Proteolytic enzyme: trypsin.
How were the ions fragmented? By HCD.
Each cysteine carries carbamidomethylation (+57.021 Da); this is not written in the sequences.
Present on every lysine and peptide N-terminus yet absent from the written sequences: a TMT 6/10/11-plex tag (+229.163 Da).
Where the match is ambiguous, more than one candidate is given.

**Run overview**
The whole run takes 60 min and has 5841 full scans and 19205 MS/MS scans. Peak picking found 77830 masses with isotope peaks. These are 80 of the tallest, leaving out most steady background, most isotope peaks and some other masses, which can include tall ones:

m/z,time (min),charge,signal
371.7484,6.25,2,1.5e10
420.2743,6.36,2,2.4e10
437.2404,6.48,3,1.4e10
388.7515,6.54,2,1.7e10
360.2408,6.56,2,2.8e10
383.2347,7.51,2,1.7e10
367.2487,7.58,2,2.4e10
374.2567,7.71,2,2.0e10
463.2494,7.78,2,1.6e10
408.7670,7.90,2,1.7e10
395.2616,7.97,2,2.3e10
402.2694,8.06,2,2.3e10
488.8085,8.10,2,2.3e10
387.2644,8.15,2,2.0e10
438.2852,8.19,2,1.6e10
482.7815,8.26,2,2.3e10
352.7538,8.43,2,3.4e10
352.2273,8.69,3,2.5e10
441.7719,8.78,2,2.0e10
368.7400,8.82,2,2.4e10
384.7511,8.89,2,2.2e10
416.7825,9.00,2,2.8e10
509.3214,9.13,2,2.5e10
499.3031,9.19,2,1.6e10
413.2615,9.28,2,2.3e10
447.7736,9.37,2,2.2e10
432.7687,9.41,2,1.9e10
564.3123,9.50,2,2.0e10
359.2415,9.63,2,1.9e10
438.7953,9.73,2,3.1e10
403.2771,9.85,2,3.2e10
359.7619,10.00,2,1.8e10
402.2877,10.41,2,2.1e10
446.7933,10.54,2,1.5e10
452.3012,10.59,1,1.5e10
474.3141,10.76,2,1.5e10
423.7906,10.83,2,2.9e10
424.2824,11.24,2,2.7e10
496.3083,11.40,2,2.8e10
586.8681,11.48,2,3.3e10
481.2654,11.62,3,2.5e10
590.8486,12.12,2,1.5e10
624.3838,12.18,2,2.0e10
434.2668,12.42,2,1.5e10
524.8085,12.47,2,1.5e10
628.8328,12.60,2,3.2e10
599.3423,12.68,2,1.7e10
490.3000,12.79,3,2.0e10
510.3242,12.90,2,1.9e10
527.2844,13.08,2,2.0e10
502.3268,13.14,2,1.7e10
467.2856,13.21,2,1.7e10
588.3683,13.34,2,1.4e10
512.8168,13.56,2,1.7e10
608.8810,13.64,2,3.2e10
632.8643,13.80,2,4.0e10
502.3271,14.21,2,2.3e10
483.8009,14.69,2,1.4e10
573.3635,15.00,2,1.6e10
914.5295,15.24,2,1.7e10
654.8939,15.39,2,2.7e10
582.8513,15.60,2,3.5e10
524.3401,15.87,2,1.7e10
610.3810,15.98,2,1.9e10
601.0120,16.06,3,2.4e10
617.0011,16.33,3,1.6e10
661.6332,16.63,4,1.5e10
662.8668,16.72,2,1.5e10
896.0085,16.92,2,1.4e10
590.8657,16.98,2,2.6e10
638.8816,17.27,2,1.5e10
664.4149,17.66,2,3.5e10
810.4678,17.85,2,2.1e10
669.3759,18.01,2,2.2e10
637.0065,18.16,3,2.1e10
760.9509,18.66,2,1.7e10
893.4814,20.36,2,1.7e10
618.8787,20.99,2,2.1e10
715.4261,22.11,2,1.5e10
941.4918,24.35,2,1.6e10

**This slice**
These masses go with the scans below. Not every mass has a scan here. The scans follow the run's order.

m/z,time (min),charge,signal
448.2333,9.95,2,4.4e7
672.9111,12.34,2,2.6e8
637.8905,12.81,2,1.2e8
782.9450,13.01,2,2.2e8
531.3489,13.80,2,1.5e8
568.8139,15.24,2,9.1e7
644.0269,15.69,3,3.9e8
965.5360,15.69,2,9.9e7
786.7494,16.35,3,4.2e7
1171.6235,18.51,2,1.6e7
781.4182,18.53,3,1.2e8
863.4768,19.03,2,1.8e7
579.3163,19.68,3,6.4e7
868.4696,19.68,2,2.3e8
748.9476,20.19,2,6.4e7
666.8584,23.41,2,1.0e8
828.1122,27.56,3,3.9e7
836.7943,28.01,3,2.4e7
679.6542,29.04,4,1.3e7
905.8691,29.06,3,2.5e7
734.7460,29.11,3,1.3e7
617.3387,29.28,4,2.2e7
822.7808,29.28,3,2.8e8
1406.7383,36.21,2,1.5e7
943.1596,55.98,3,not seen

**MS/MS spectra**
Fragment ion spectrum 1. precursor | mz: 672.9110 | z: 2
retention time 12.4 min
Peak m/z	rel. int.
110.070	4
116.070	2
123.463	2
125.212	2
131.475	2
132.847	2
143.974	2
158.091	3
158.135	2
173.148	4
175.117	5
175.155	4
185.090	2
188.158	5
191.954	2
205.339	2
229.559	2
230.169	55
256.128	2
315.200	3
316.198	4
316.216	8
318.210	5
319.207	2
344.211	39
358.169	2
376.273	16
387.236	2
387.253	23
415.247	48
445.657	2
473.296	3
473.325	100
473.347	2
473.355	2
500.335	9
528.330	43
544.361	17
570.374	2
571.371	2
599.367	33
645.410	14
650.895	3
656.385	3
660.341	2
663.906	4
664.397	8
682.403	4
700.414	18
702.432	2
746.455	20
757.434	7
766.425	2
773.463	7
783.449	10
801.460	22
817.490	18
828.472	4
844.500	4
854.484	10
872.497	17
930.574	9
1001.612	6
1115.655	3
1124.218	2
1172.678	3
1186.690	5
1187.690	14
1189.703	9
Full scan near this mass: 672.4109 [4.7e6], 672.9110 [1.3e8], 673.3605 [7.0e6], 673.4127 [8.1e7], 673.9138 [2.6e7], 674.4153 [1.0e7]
Explained peaks:
376.27 y1 +K
473.33 y2 +P
544.36 y3 +A
645.41 y4 +T
746.46 y5 +T
817.49 y6 +A
930.57 y7 +L
1001.61 y8 +A
344.21 b1 +N
415.25 b2 +A
528.33 b3 +L
599.37 b4 +A
700.41 b5 +T
801.46 b6 +T
872.50 b7 +A
682.40 b5-H2O
783.45 b6-H2O
854.48 b7-H2O
316.22 a1
387.25 a2
500.34 a3
571.37 a4
773.46 a6
844.50 a7
663.91 prec-H2O^2
664.40 prec-NH3^2
230.17 cleaved tag
Candidate: NALATTAPK 0.99

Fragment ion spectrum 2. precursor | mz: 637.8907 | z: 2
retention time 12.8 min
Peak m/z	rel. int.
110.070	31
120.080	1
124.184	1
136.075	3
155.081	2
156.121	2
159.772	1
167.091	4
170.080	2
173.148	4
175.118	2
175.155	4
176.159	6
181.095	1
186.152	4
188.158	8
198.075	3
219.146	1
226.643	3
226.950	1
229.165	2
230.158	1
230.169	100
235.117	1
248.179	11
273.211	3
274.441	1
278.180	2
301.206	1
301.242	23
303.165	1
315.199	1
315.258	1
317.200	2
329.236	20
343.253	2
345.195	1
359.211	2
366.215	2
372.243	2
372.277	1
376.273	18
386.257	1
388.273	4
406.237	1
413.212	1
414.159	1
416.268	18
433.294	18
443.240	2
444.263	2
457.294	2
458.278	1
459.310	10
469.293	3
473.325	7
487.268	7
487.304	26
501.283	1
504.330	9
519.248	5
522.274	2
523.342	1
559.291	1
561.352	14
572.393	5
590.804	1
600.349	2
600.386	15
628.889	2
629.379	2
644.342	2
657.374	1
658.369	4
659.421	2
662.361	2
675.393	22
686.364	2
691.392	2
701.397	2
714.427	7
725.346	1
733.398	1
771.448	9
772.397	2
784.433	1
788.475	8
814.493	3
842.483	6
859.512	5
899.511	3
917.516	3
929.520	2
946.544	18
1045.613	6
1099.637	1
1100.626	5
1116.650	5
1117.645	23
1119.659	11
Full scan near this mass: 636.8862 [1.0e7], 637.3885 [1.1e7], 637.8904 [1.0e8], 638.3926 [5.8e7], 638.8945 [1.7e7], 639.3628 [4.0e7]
Explained peaks:
376.27 y1 +K
433.29 y2 +G
504.33 y3 +A
561.35 y4 +G
675.39 y5 +N
788.48 y6 +I
859.51 y7 +A
946.54 y8 +S
329.24 b1 +V
416.27 b2 +S
487.30 b3 +A
600.39 b4 +I
714.43 b5 +N
771.45 b6 +G
842.48 b7 +A
899.51 b8 +G
658.37 y5-NH3
929.52 y8-NH3
469.29 b3-H2O
301.24 a1
388.27 a2
459.31 a3
572.39 a4
814.49 a7
628.89 prec-H2O^2
629.38 prec-NH3^2
230.17 cleaved tag
Candidate: VSAINGAGK 0.99

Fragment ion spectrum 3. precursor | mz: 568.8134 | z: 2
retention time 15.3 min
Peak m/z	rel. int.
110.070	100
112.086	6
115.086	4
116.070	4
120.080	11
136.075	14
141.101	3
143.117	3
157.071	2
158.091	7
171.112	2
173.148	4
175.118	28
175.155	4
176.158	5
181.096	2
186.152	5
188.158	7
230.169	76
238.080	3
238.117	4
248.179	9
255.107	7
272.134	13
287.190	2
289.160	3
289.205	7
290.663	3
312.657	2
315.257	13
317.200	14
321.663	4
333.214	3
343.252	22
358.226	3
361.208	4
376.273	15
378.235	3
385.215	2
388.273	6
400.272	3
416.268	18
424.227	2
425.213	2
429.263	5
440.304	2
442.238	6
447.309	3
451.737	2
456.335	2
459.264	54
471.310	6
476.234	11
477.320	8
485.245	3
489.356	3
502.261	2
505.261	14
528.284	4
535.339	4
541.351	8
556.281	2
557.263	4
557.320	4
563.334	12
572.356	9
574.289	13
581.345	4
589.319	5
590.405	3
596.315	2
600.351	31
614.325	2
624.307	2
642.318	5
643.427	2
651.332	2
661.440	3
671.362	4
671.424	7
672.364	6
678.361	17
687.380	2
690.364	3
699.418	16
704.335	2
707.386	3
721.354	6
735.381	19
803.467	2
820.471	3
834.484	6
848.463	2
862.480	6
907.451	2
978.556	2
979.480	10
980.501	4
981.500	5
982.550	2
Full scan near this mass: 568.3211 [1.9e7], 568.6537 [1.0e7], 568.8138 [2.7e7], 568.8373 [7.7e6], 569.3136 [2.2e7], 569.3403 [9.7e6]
Explained peaks:
175.12 y1 +R
289.16 y2 +N
459.26 y4 +GL
574.29 y5 +N[+0.9840]
721.35 y6 +F
317.20 b1 +S
416.27 b2 +V
563.33 b3 +F
678.36 b4 +N[+0.9840]
735.38 b5 +G
848.46 b6 +L
158.09 y1-NH3
272.13 y2-NH3
385.22 y3-NH3
442.24 y4-NH3
557.26 y5-NH3
704.34 y6-NH3
289.21 a1
388.27 a2
535.34 a3
707.39 a5
820.47 a6
112.09 immonium R-NH3
120.08 immonium F
230.17 cleaved tag
Candidate: SVFN[+0.9840]GLNR 0.99

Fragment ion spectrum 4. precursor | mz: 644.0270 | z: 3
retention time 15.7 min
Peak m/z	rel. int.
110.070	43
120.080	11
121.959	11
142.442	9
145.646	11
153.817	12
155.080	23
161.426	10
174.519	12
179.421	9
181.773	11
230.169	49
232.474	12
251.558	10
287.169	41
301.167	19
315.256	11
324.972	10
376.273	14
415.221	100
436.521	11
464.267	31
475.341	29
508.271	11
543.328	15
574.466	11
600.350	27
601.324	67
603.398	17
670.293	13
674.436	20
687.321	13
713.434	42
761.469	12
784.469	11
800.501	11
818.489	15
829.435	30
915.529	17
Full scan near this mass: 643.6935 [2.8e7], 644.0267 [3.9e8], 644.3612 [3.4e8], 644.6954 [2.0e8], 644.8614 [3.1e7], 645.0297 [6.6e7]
Explained peaks:
376.27 y1 +K
475.34 y2 +V
603.40 y3 +Q
674.44 y4 +A
761.47 y5 +S
818.49 y6 +G
464.27 b2 +FS
601.32 b3 +H
301.17 b3^2
829.44 b5 +ID
415.22 b5^2
508.27 b7^2 +VS
155.08 internal PG
110.07 immonium H
120.08 immonium F
230.17 cleaved tag
Candidate: FSHIDVSPGSAQVK 0.99

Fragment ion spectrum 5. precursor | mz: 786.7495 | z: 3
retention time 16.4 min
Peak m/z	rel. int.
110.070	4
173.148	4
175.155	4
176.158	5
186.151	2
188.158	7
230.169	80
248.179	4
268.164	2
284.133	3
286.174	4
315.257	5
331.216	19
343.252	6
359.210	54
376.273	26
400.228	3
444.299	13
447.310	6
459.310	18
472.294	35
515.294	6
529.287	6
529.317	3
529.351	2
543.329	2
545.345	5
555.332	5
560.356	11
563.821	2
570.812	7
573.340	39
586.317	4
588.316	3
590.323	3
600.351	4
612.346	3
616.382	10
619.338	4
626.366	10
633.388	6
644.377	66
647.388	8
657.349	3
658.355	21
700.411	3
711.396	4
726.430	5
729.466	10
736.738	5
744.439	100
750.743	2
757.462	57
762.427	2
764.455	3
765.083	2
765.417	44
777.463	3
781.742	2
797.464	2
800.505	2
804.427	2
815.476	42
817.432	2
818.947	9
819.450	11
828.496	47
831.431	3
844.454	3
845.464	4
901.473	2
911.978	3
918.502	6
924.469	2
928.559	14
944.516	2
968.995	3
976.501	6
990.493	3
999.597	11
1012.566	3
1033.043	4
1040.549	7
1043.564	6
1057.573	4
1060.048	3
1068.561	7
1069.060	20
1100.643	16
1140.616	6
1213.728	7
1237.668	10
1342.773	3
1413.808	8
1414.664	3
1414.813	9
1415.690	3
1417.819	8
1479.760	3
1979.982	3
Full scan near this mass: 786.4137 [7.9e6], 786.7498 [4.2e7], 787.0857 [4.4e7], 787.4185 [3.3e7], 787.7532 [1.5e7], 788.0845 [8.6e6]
Explained peaks:
376.27 y1 +K
447.31 y2 +A
633.39 y3 +W
762.43 y4 +E
343.25 b1 +L
472.29 b2 +E
543.33 b3 +A
658.36 b4 +D
844.45 b6 +VS
901.47 b7 +G
1057.57 b8 +R
529.29 b8^2
845.46 y5-CH4SO
1043.56 y7-CH4SO
1140.62 y8-CH4SO
1237.67 y9-CH4SO
1040.55 b8-NH3
315.26 a1
444.30 a2
765.42 prec-CH4SO^3
230.17 cleaved tag
Candidate: LEADVSGRPPPTM[+15.9949]EWAK 0.90

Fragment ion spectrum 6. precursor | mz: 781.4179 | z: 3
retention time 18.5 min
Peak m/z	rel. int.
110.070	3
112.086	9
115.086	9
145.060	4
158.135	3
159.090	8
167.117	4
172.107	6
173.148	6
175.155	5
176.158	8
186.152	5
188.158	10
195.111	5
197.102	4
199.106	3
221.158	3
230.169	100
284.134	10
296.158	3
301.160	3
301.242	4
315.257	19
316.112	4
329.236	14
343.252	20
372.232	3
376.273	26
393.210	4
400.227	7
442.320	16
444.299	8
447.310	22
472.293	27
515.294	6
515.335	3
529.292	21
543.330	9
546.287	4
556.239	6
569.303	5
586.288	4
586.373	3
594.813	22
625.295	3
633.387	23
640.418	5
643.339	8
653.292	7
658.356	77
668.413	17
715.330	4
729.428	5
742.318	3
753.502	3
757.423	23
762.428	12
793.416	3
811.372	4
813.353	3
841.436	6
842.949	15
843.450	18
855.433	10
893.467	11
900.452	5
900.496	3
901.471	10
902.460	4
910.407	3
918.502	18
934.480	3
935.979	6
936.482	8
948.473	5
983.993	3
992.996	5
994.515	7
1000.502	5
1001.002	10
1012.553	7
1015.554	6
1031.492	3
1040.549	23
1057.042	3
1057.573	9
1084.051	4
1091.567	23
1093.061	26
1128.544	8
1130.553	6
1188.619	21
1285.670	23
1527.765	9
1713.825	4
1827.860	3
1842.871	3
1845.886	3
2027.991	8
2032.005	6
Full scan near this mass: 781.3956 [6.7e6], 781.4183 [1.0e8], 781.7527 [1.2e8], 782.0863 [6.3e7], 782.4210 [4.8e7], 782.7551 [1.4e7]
Compared with scan 5, this peptide measures about 15.99 Da lighter. The peaks in common include that scan's b4, b7, b8, b8^2, y1, y2, y3 and y4.
Explained peaks:
376.27 y1 +K
447.31 y2 +A
633.39 y3 +W
762.43 y4 +E
893.47 y5 +M
994.52 y6 +T
1091.57 y7 +P
546.29 y7^2
1188.62 y8 +P
594.81 y8^2
1285.67 y9 +P
643.34 y9^2
793.42 y12^2 +SGR
842.95 y13^2 +V
935.98 y15^2 +AD
1000.50 y16^2 +E
343.25 b1 +L
472.29 b2 +E
543.33 b3 +A
658.36 b4 +D
757.42 b5 +V
901.47 b7 +SG
1057.57 b8 +R
529.29 b8^2
855.43 b14^2
948.47 b15^2 +W
983.99 b16^2 +A
1040.55 b8-NH3
569.30 b9-NH3^2
315.26 a1
444.30 a2
515.34 a3
729.43 a5
145.06 internal SG
167.12 internal PP-CO
195.11 internal PP
199.11 internal PT
296.16 internal PPT
301.16 internal SGR
316.11 internal EAD
393.21 internal PPPT
400.23 internal VSGR
556.24 internal PPTME
653.29 internal PPPTME
742.32 internal PPTMEW
112.09 immonium R-NH3
159.09 immonium W
230.17 cleaved tag
843.45 y13^2 M+1
936.48 y15^2 M+1
1001.00 y16^2 M+1
Candidate: LEADVSGRPPPTMEWAK 0.99

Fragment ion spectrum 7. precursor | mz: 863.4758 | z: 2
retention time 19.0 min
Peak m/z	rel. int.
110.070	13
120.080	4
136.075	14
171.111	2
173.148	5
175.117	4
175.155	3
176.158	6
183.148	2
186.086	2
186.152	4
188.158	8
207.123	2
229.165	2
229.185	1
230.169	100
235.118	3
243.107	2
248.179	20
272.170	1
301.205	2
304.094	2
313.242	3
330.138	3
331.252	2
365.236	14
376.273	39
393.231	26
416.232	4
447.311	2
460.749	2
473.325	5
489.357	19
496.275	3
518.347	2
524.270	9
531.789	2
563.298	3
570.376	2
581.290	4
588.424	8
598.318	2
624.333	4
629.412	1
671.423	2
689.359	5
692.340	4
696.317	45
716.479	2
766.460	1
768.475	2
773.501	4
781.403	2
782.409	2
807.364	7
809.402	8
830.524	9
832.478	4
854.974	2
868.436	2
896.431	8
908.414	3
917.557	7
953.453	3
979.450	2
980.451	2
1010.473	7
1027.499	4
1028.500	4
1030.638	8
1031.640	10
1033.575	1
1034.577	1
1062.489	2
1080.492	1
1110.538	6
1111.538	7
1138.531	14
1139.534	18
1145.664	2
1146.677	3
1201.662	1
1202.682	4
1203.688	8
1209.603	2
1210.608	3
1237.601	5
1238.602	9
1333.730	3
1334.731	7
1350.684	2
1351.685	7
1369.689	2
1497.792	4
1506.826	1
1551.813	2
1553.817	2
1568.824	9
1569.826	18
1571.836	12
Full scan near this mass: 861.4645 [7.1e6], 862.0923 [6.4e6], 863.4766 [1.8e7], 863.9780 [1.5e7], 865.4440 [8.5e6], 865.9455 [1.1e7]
Explained peaks:
376.27 y1 +K
489.36 y2 +L
588.42 y3 +V
716.48 y4 +Q
773.50 y5 +G
830.52 y6 +G
917.56 y7 +S
1030.64 y8 +L
1145.66 y9 +D
1202.68 y10 +G
1333.73 y11 +M
393.23 b1 +Y
524.27 b2 +M
581.29 b3 +G
696.32 b4 +D
809.40 b5 +L
896.43 b6 +S
953.45 b7 +G
1010.47 b8 +G
1138.53 b9 +Q
1237.60 b10 +V
1350.68 b11 +L
365.24 a1
496.28 a2
781.40 a5
868.44 a6
1110.54 a9
1209.60 a10
243.11 internal GGQ
304.09 internal MGD
330.14 internal SGGQ
136.08 immonium Y
230.17 cleaved tag
1111.54 a9 M+1
1139.53 b9 M+1
Candidate: YMGDLSGGQVLK 0.99

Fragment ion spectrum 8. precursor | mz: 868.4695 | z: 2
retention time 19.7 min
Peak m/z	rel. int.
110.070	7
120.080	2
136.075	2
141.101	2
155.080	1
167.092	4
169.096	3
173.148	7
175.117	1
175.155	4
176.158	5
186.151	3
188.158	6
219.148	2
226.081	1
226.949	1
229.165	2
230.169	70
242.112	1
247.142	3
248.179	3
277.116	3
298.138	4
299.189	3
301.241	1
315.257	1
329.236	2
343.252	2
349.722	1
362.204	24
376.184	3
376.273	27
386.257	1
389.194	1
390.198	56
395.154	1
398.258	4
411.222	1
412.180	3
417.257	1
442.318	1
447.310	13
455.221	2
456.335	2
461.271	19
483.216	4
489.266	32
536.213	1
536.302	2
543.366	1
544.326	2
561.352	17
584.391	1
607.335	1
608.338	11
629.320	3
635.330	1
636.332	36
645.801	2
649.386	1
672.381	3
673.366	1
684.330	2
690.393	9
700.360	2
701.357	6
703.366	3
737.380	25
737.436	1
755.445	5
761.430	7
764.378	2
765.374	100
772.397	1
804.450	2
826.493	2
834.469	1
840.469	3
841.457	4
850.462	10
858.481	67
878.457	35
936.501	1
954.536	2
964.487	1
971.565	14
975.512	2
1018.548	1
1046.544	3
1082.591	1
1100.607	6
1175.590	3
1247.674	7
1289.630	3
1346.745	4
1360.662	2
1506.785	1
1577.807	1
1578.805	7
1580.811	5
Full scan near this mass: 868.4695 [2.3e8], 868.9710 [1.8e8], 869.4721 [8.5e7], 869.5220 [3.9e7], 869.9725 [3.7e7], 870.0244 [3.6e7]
Explained peaks:
376.27 y1 +K
447.31 y2 +A
561.35 y3 +N
690.39 y4 +E
761.43 y5 +A
858.48 y6 +P
971.57 y7 +L
1100.61 y8 +E
1247.67 y9 +F
1346.75 y10 +V
390.20 b1 +C
489.27 b2 +V
636.33 b3 +F
765.37 b4 +E
878.46 b5 +L
975.51 b6 +P
1046.54 b7 +A
1175.59 b8 +E
1289.63 b9 +N
1360.66 b10 +A
544.33 y3-NH3
672.38 y4-H2O
673.37 y4-NH3
840.47 y6-H2O
841.46 y6-NH3
954.54 y7-NH3
1082.59 y8-H2O
362.20 a1
461.27 a2
608.34 a3
737.38 a4
850.46 a5
1018.55 a7
141.10 internal PA-CO
169.10 internal PA
219.15 internal VF-CO
247.14 internal VF
277.12 internal FE
298.14 internal PAE
376.18 internal VFE
411.22 internal ELPA
412.18 internal PAEN
483.22 internal PAENA
120.08 immonium F
230.17 cleaved tag
Candidate: CVFELPAENAK 0.99

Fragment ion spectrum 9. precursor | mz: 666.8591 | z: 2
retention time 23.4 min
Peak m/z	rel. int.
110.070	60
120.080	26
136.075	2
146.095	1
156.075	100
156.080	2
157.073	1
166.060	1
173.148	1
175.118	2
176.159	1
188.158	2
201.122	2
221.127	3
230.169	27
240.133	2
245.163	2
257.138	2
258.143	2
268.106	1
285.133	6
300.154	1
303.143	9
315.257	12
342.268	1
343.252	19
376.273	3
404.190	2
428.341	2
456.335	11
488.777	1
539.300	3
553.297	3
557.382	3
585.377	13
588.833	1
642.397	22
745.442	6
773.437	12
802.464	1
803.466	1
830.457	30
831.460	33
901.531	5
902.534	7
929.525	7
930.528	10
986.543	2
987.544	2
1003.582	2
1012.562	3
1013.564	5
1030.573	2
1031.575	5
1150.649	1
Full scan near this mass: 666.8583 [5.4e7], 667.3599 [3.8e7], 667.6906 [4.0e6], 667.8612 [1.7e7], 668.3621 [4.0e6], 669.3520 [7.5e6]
Explained peaks:
156.08 y1 +H
303.14 y2 +F
404.19 y3 +T
343.25 b1 +I
456.34 b2 +L
585.38 b3 +E
642.40 b4 +G
773.44 b5 +M
830.46 b6 +G
929.53 b7 +V
1030.57 b8 +T
285.13 y2-H2O
1012.56 b8-H2O
315.26 a1
428.34 a2
557.38 a3
745.44 a5
802.46 a6
901.53 a7
201.12 internal VT
240.13 internal GVT-H2O
258.14 internal GVT
300.15 internal LEG
110.07 immonium H
120.08 immonium F
230.17 cleaved tag
803.47 a6 M+1
Candidate: ILEGMGVTFH 0.99

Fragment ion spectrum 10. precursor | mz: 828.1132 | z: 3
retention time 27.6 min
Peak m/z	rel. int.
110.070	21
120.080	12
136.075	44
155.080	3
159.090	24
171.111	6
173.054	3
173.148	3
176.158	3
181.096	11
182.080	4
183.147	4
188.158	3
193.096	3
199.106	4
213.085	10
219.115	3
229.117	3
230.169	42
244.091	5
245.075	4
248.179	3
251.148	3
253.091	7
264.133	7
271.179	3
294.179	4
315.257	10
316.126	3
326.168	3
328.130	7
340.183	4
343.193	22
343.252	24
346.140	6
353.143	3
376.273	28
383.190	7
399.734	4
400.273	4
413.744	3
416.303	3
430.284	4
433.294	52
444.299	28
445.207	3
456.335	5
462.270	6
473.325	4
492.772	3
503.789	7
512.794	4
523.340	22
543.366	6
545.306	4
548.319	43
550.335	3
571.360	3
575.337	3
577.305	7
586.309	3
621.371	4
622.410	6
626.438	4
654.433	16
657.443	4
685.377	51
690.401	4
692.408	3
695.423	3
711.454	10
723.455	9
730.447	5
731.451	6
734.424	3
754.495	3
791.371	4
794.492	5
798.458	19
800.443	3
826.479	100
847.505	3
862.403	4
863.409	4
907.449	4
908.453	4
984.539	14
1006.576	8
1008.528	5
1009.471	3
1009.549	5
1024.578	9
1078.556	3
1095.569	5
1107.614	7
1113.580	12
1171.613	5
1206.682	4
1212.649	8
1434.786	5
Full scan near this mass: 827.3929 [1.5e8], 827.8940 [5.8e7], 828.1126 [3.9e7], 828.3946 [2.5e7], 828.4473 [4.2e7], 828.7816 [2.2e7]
Explained peaks:
376.27 y1 +K
433.29 y2 +G
548.32 y3 +D
685.38 y4 +H
343.19 y4^2
798.46 y5 +L
399.73 y5^2
984.54 y6 +W
492.77 y6^2
1113.58 y7 +E
1212.65 y8 +V
343.25 b1 +L
444.30 b2 +T
654.43 b4 +PI
711.45 b5 +G
826.48 b6 +D
1024.58 b8 +PT
1171.61 b9 +M[+15.9949]
1095.57 y7-H2O
523.34 b3-H2O
1006.58 b8-H2O
1107.61 b9-CH4SO
1206.68 b10-CH4SO
1434.79 b12-CH4SO
315.26 a1
416.30 a2
626.44 a4
171.11 internal IG
173.05 internal GD
181.10 internal TP-H2O
199.11 internal TP
213.09 internal DP
229.12 internal VE
251.15 internal LH
253.09 internal HD
316.13 internal EW
328.13 internal PTM[+15.9949]-H2O
346.14 internal PTM[+15.9949]
383.19 internal PIGD
445.21 internal PTM[+15.9949]V
110.07 immonium H
159.09 immonium W
230.17 cleaved tag
Candidate: LTPIGDPTM[+15.9949]VVEWLHDGK 0.99

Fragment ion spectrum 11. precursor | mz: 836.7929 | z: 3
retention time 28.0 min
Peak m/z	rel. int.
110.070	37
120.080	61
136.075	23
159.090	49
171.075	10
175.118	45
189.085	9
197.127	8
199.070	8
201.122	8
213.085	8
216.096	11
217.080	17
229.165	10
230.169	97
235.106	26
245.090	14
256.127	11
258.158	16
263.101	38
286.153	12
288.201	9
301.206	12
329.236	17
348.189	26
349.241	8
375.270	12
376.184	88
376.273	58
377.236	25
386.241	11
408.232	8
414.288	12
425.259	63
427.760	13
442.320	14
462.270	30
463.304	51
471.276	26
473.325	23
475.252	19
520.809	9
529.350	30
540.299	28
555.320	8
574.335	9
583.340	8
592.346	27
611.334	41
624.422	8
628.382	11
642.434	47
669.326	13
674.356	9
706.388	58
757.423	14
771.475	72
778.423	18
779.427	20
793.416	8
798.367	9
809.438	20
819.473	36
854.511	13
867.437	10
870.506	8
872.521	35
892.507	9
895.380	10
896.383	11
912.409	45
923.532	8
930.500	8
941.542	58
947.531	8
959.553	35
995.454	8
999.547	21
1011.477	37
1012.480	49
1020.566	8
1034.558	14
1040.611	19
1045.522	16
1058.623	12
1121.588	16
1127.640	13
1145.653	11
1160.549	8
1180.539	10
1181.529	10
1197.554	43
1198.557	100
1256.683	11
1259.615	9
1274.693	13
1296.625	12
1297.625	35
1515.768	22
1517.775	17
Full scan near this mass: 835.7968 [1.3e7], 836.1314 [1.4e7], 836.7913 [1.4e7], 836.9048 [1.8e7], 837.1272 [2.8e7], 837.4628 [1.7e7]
Explained peaks:
376.27 y1 +K
463.30 y2 +S
592.35 y3 +E
706.39 y4 +N
819.47 y5 +L
947.53 y6 +Q
1034.56 y7 +S
1121.59 y8 +S
329.24 b1 +V
442.32 b2 +L
529.35 b3 +S
642.43 b4 +L
771.48 b5 +E
872.52 b6 +T
959.55 b7 +S
1058.62 b8 +V
1145.65 b9 +S
1274.69 b10 +E
574.34 y3-H2O
930.50 y6-NH3
624.42 b4-H2O
854.51 b6-H2O
941.54 b7-H2O
1040.61 b8-H2O
1127.64 b9-H2O
1256.68 b10-H2O
230.17 cleaved tag
Candidate: VLSLETSVSELSSQLNESK 0.99

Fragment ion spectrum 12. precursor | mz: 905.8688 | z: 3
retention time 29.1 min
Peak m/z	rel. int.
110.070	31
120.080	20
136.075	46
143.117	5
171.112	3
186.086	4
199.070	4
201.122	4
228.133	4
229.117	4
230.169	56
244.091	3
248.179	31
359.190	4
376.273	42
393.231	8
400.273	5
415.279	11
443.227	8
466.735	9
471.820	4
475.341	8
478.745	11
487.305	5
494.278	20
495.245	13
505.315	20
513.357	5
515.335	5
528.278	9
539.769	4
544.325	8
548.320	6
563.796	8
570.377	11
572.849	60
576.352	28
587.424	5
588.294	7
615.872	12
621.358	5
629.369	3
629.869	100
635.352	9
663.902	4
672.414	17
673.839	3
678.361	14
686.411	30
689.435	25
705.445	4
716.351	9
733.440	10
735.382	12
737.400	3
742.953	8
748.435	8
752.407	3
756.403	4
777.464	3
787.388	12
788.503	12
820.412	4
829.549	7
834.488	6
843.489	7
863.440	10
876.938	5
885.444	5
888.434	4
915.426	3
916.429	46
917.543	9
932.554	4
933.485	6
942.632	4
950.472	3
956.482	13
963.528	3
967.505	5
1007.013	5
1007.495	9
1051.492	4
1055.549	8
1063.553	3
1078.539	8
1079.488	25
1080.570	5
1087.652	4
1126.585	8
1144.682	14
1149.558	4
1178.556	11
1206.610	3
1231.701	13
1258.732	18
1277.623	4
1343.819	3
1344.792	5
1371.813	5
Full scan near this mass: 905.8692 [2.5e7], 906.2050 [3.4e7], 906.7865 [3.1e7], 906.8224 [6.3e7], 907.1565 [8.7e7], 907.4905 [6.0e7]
Explained peaks:
376.27 y1 +K
505.32 y2 +E
576.35 y3 +A
689.44 y4 +L
788.50 y5 +V
917.54 y6 +E
1087.65 y8 +GL
544.33 y8^2
1231.70 y10 +SG
1344.79 y11 +I
587.42 b1 +K
829.55 b3 +LE
415.28 b3^2
942.63 b4 +L
471.82 b4^2
515.34 b5^2 +S
1144.68 b6 +D
572.85 b6^2
1258.73 b7 +N
629.87 b7^2
1371.81 b8 +I
686.41 b8^2
742.95 b9^2 +I
843.49 b12^2 +SGG
487.31 y2-H2O
672.41 y4-NH3
621.36 b7-NH3^2
777.46 b10-H2O^2
834.49 b12-H2O^2
1343.82 a8
143.12 internal GL-CO
171.11 internal GL
201.12 internal LS
228.13 internal NI
229.12 internal EV
230.17 cleaved tag
Candidate: KLELSDNIISGGLEVLAEK 0.95

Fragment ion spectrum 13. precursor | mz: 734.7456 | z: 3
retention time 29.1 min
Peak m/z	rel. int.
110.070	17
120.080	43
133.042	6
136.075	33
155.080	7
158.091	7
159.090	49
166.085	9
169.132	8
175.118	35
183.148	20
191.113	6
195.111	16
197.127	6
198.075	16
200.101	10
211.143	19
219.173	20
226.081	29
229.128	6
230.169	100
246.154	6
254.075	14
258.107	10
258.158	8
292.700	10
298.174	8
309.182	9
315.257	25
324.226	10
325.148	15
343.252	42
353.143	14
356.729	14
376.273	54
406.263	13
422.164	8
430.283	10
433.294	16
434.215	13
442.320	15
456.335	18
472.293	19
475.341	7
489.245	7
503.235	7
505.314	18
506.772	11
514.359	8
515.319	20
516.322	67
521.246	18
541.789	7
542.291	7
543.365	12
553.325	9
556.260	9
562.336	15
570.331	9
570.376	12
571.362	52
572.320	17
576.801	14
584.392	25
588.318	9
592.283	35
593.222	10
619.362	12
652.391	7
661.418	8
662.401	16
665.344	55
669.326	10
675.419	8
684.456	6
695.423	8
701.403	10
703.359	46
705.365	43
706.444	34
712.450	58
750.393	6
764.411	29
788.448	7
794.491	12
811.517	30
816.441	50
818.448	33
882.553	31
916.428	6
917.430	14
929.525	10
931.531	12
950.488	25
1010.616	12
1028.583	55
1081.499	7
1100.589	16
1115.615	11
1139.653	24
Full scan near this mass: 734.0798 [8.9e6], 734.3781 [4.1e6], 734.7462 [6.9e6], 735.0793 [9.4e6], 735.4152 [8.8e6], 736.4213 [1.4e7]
Explained peaks:
376.27 y1 +K
505.31 y2 +E
665.34 y3 +C
764.41 y4 +V
950.49 y5 +W
343.25 b1 +L
456.34 b2 +I
584.39 b3 +Q
712.45 b4 +Q
811.52 b5 +V
882.55 b6 +A
1010.62 b7 +Q
1139.65 b8 +E
695.42 b4-NH3
794.49 b5-NH3
315.26 a1
684.46 a4
133.04 immonium C(cam)
159.09 immonium W
230.17 cleaved tag
Candidate: LIQQVAQEIWVCEK 0.99

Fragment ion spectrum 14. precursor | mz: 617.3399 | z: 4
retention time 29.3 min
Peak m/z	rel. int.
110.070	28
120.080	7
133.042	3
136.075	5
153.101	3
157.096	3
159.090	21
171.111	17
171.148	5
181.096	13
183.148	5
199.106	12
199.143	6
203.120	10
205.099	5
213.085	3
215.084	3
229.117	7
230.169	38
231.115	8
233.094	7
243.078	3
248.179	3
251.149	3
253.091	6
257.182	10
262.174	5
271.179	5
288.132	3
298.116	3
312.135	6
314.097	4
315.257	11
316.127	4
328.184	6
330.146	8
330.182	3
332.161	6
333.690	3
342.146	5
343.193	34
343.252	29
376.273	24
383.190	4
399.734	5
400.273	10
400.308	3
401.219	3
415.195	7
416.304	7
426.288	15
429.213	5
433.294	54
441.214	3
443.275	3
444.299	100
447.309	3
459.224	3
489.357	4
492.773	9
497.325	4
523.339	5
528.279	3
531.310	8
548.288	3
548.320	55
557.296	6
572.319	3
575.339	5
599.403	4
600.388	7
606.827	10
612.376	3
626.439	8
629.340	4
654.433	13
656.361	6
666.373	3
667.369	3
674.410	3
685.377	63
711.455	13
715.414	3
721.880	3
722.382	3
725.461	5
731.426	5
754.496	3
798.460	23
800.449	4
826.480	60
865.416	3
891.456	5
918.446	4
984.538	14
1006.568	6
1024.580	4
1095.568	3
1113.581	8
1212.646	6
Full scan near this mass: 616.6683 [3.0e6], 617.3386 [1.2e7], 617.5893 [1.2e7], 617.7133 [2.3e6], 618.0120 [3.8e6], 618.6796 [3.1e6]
Against scan 10, this peptide measures about 15.99 Da lighter. Shared peaks include scan 10's y4, y4^2, y5, y5^2, y6, y6^2, y7 and y8.
Explained peaks:
376.27 y1 +K
433.29 y2 +G
548.32 y3 +D
685.38 y4 +H
343.19 y4^2
798.46 y5 +L
399.73 y5^2
984.54 y6 +W
492.77 y6^2
1113.58 y7 +E
557.30 y7^2
1212.65 y8 +V
606.83 y8^2
656.36 y9^2 +V
721.88 y10^2 +M
343.25 b1 +L
444.30 b2 +T
654.43 b4 +PI
711.46 b5 +G
826.48 b6 +D
1024.58 b8 +PT
667.37 y4-H2O
1095.57 y7-H2O
548.29 y7-H2O^2
426.29 b2-H2O
523.34 b3-H2O
1006.57 b8-H2O
315.26 a1
416.30 a2
626.44 a4
171.11 internal IG
171.15 internal VV-CO
181.10 internal TP-H2O
199.11 internal TP
199.14 internal VV
203.12 internal MV-CO
205.10 internal TM-CO
213.09 internal DP
215.08 internal TM-H2O
229.12 internal VE
231.12 internal MV
233.09 internal TM
251.15 internal LH
253.09 internal HD
288.13 internal EW-CO
298.12 internal EW-H2O
312.14 internal PTM-H2O
316.13 internal EW
328.18 internal VVE
330.15 internal PTM
330.18 internal MVV
332.16 internal TMV
383.19 internal PIGD
415.20 internal VEW
429.21 internal EWL
459.22 internal MVVE
528.28 internal VEWL
110.07 immonium H
159.09 immonium W
230.17 cleaved tag
722.38 y10^2 M+1
Candidate: LTPIGDPTMVVEWLHDGK 0.99

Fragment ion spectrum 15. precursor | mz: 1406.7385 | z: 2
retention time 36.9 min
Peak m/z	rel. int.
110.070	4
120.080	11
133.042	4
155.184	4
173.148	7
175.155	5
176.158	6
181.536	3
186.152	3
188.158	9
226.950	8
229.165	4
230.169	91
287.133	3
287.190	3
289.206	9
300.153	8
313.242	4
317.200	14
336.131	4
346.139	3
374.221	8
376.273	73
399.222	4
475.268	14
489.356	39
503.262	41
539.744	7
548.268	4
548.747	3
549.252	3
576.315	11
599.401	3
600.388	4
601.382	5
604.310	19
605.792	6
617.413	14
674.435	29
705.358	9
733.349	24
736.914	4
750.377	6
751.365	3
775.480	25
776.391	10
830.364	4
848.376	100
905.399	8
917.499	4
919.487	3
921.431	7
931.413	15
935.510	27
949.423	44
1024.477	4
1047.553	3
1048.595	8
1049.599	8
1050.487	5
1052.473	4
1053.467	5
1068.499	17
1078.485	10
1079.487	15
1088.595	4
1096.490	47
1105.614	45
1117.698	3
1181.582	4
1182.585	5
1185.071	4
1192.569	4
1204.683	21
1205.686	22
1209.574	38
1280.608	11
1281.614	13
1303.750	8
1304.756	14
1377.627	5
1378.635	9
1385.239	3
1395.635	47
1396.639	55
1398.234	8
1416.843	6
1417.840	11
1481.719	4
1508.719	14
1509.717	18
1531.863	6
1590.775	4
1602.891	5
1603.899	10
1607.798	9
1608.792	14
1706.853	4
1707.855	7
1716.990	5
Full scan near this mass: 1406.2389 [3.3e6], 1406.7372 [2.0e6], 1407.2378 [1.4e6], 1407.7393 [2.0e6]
Explained peaks: nothing assigned
Candidate: no reliable match

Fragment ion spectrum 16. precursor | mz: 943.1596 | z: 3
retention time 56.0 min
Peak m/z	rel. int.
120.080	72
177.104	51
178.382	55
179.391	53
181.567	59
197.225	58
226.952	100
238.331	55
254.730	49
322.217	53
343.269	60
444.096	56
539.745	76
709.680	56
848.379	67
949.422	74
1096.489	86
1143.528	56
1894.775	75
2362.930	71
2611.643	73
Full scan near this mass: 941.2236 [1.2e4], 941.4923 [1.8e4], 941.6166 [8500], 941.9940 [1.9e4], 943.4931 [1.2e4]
Explained peaks: nothing assigned
Candidate: no peptide assigned

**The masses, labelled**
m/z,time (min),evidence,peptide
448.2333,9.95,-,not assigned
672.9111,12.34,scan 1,NALATTAPK
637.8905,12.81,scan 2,VSAINGAGK
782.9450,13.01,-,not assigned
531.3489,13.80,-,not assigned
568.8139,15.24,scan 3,SVFN[+0.9840]GLNR
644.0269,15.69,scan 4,FSHIDVSPGSAQVK
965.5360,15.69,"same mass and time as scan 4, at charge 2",FSHIDVSPGSAQVK
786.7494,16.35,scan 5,LEADVSGRPPPTM[+15.9949]EWAK
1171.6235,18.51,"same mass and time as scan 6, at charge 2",LEADVSGRPPPTMEWAK
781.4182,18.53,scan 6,LEADVSGRPPPTMEWAK
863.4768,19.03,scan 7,YMGDLSGGQVLK
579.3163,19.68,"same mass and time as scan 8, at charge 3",CVFELPAENAK
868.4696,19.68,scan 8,CVFELPAENAK
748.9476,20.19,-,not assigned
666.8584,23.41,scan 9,ILEGMGVTFH
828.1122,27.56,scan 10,LTPIGDPTM[+15.9949]VVEWLHDGK
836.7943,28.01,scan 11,VLSLETSVSELSSQLNESK
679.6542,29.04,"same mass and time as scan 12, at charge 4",KLELSDNIISGGLEVLAEK
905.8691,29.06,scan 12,KLELSDNIISGGLEVLAEK
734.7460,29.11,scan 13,LIQQVAQEIWVCEK
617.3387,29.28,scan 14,LTPIGDPTMVVEWLHDGK
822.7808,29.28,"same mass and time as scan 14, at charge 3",LTPIGDPTMVVEWLHDGK
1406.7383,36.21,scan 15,not assigned
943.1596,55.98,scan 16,not assigned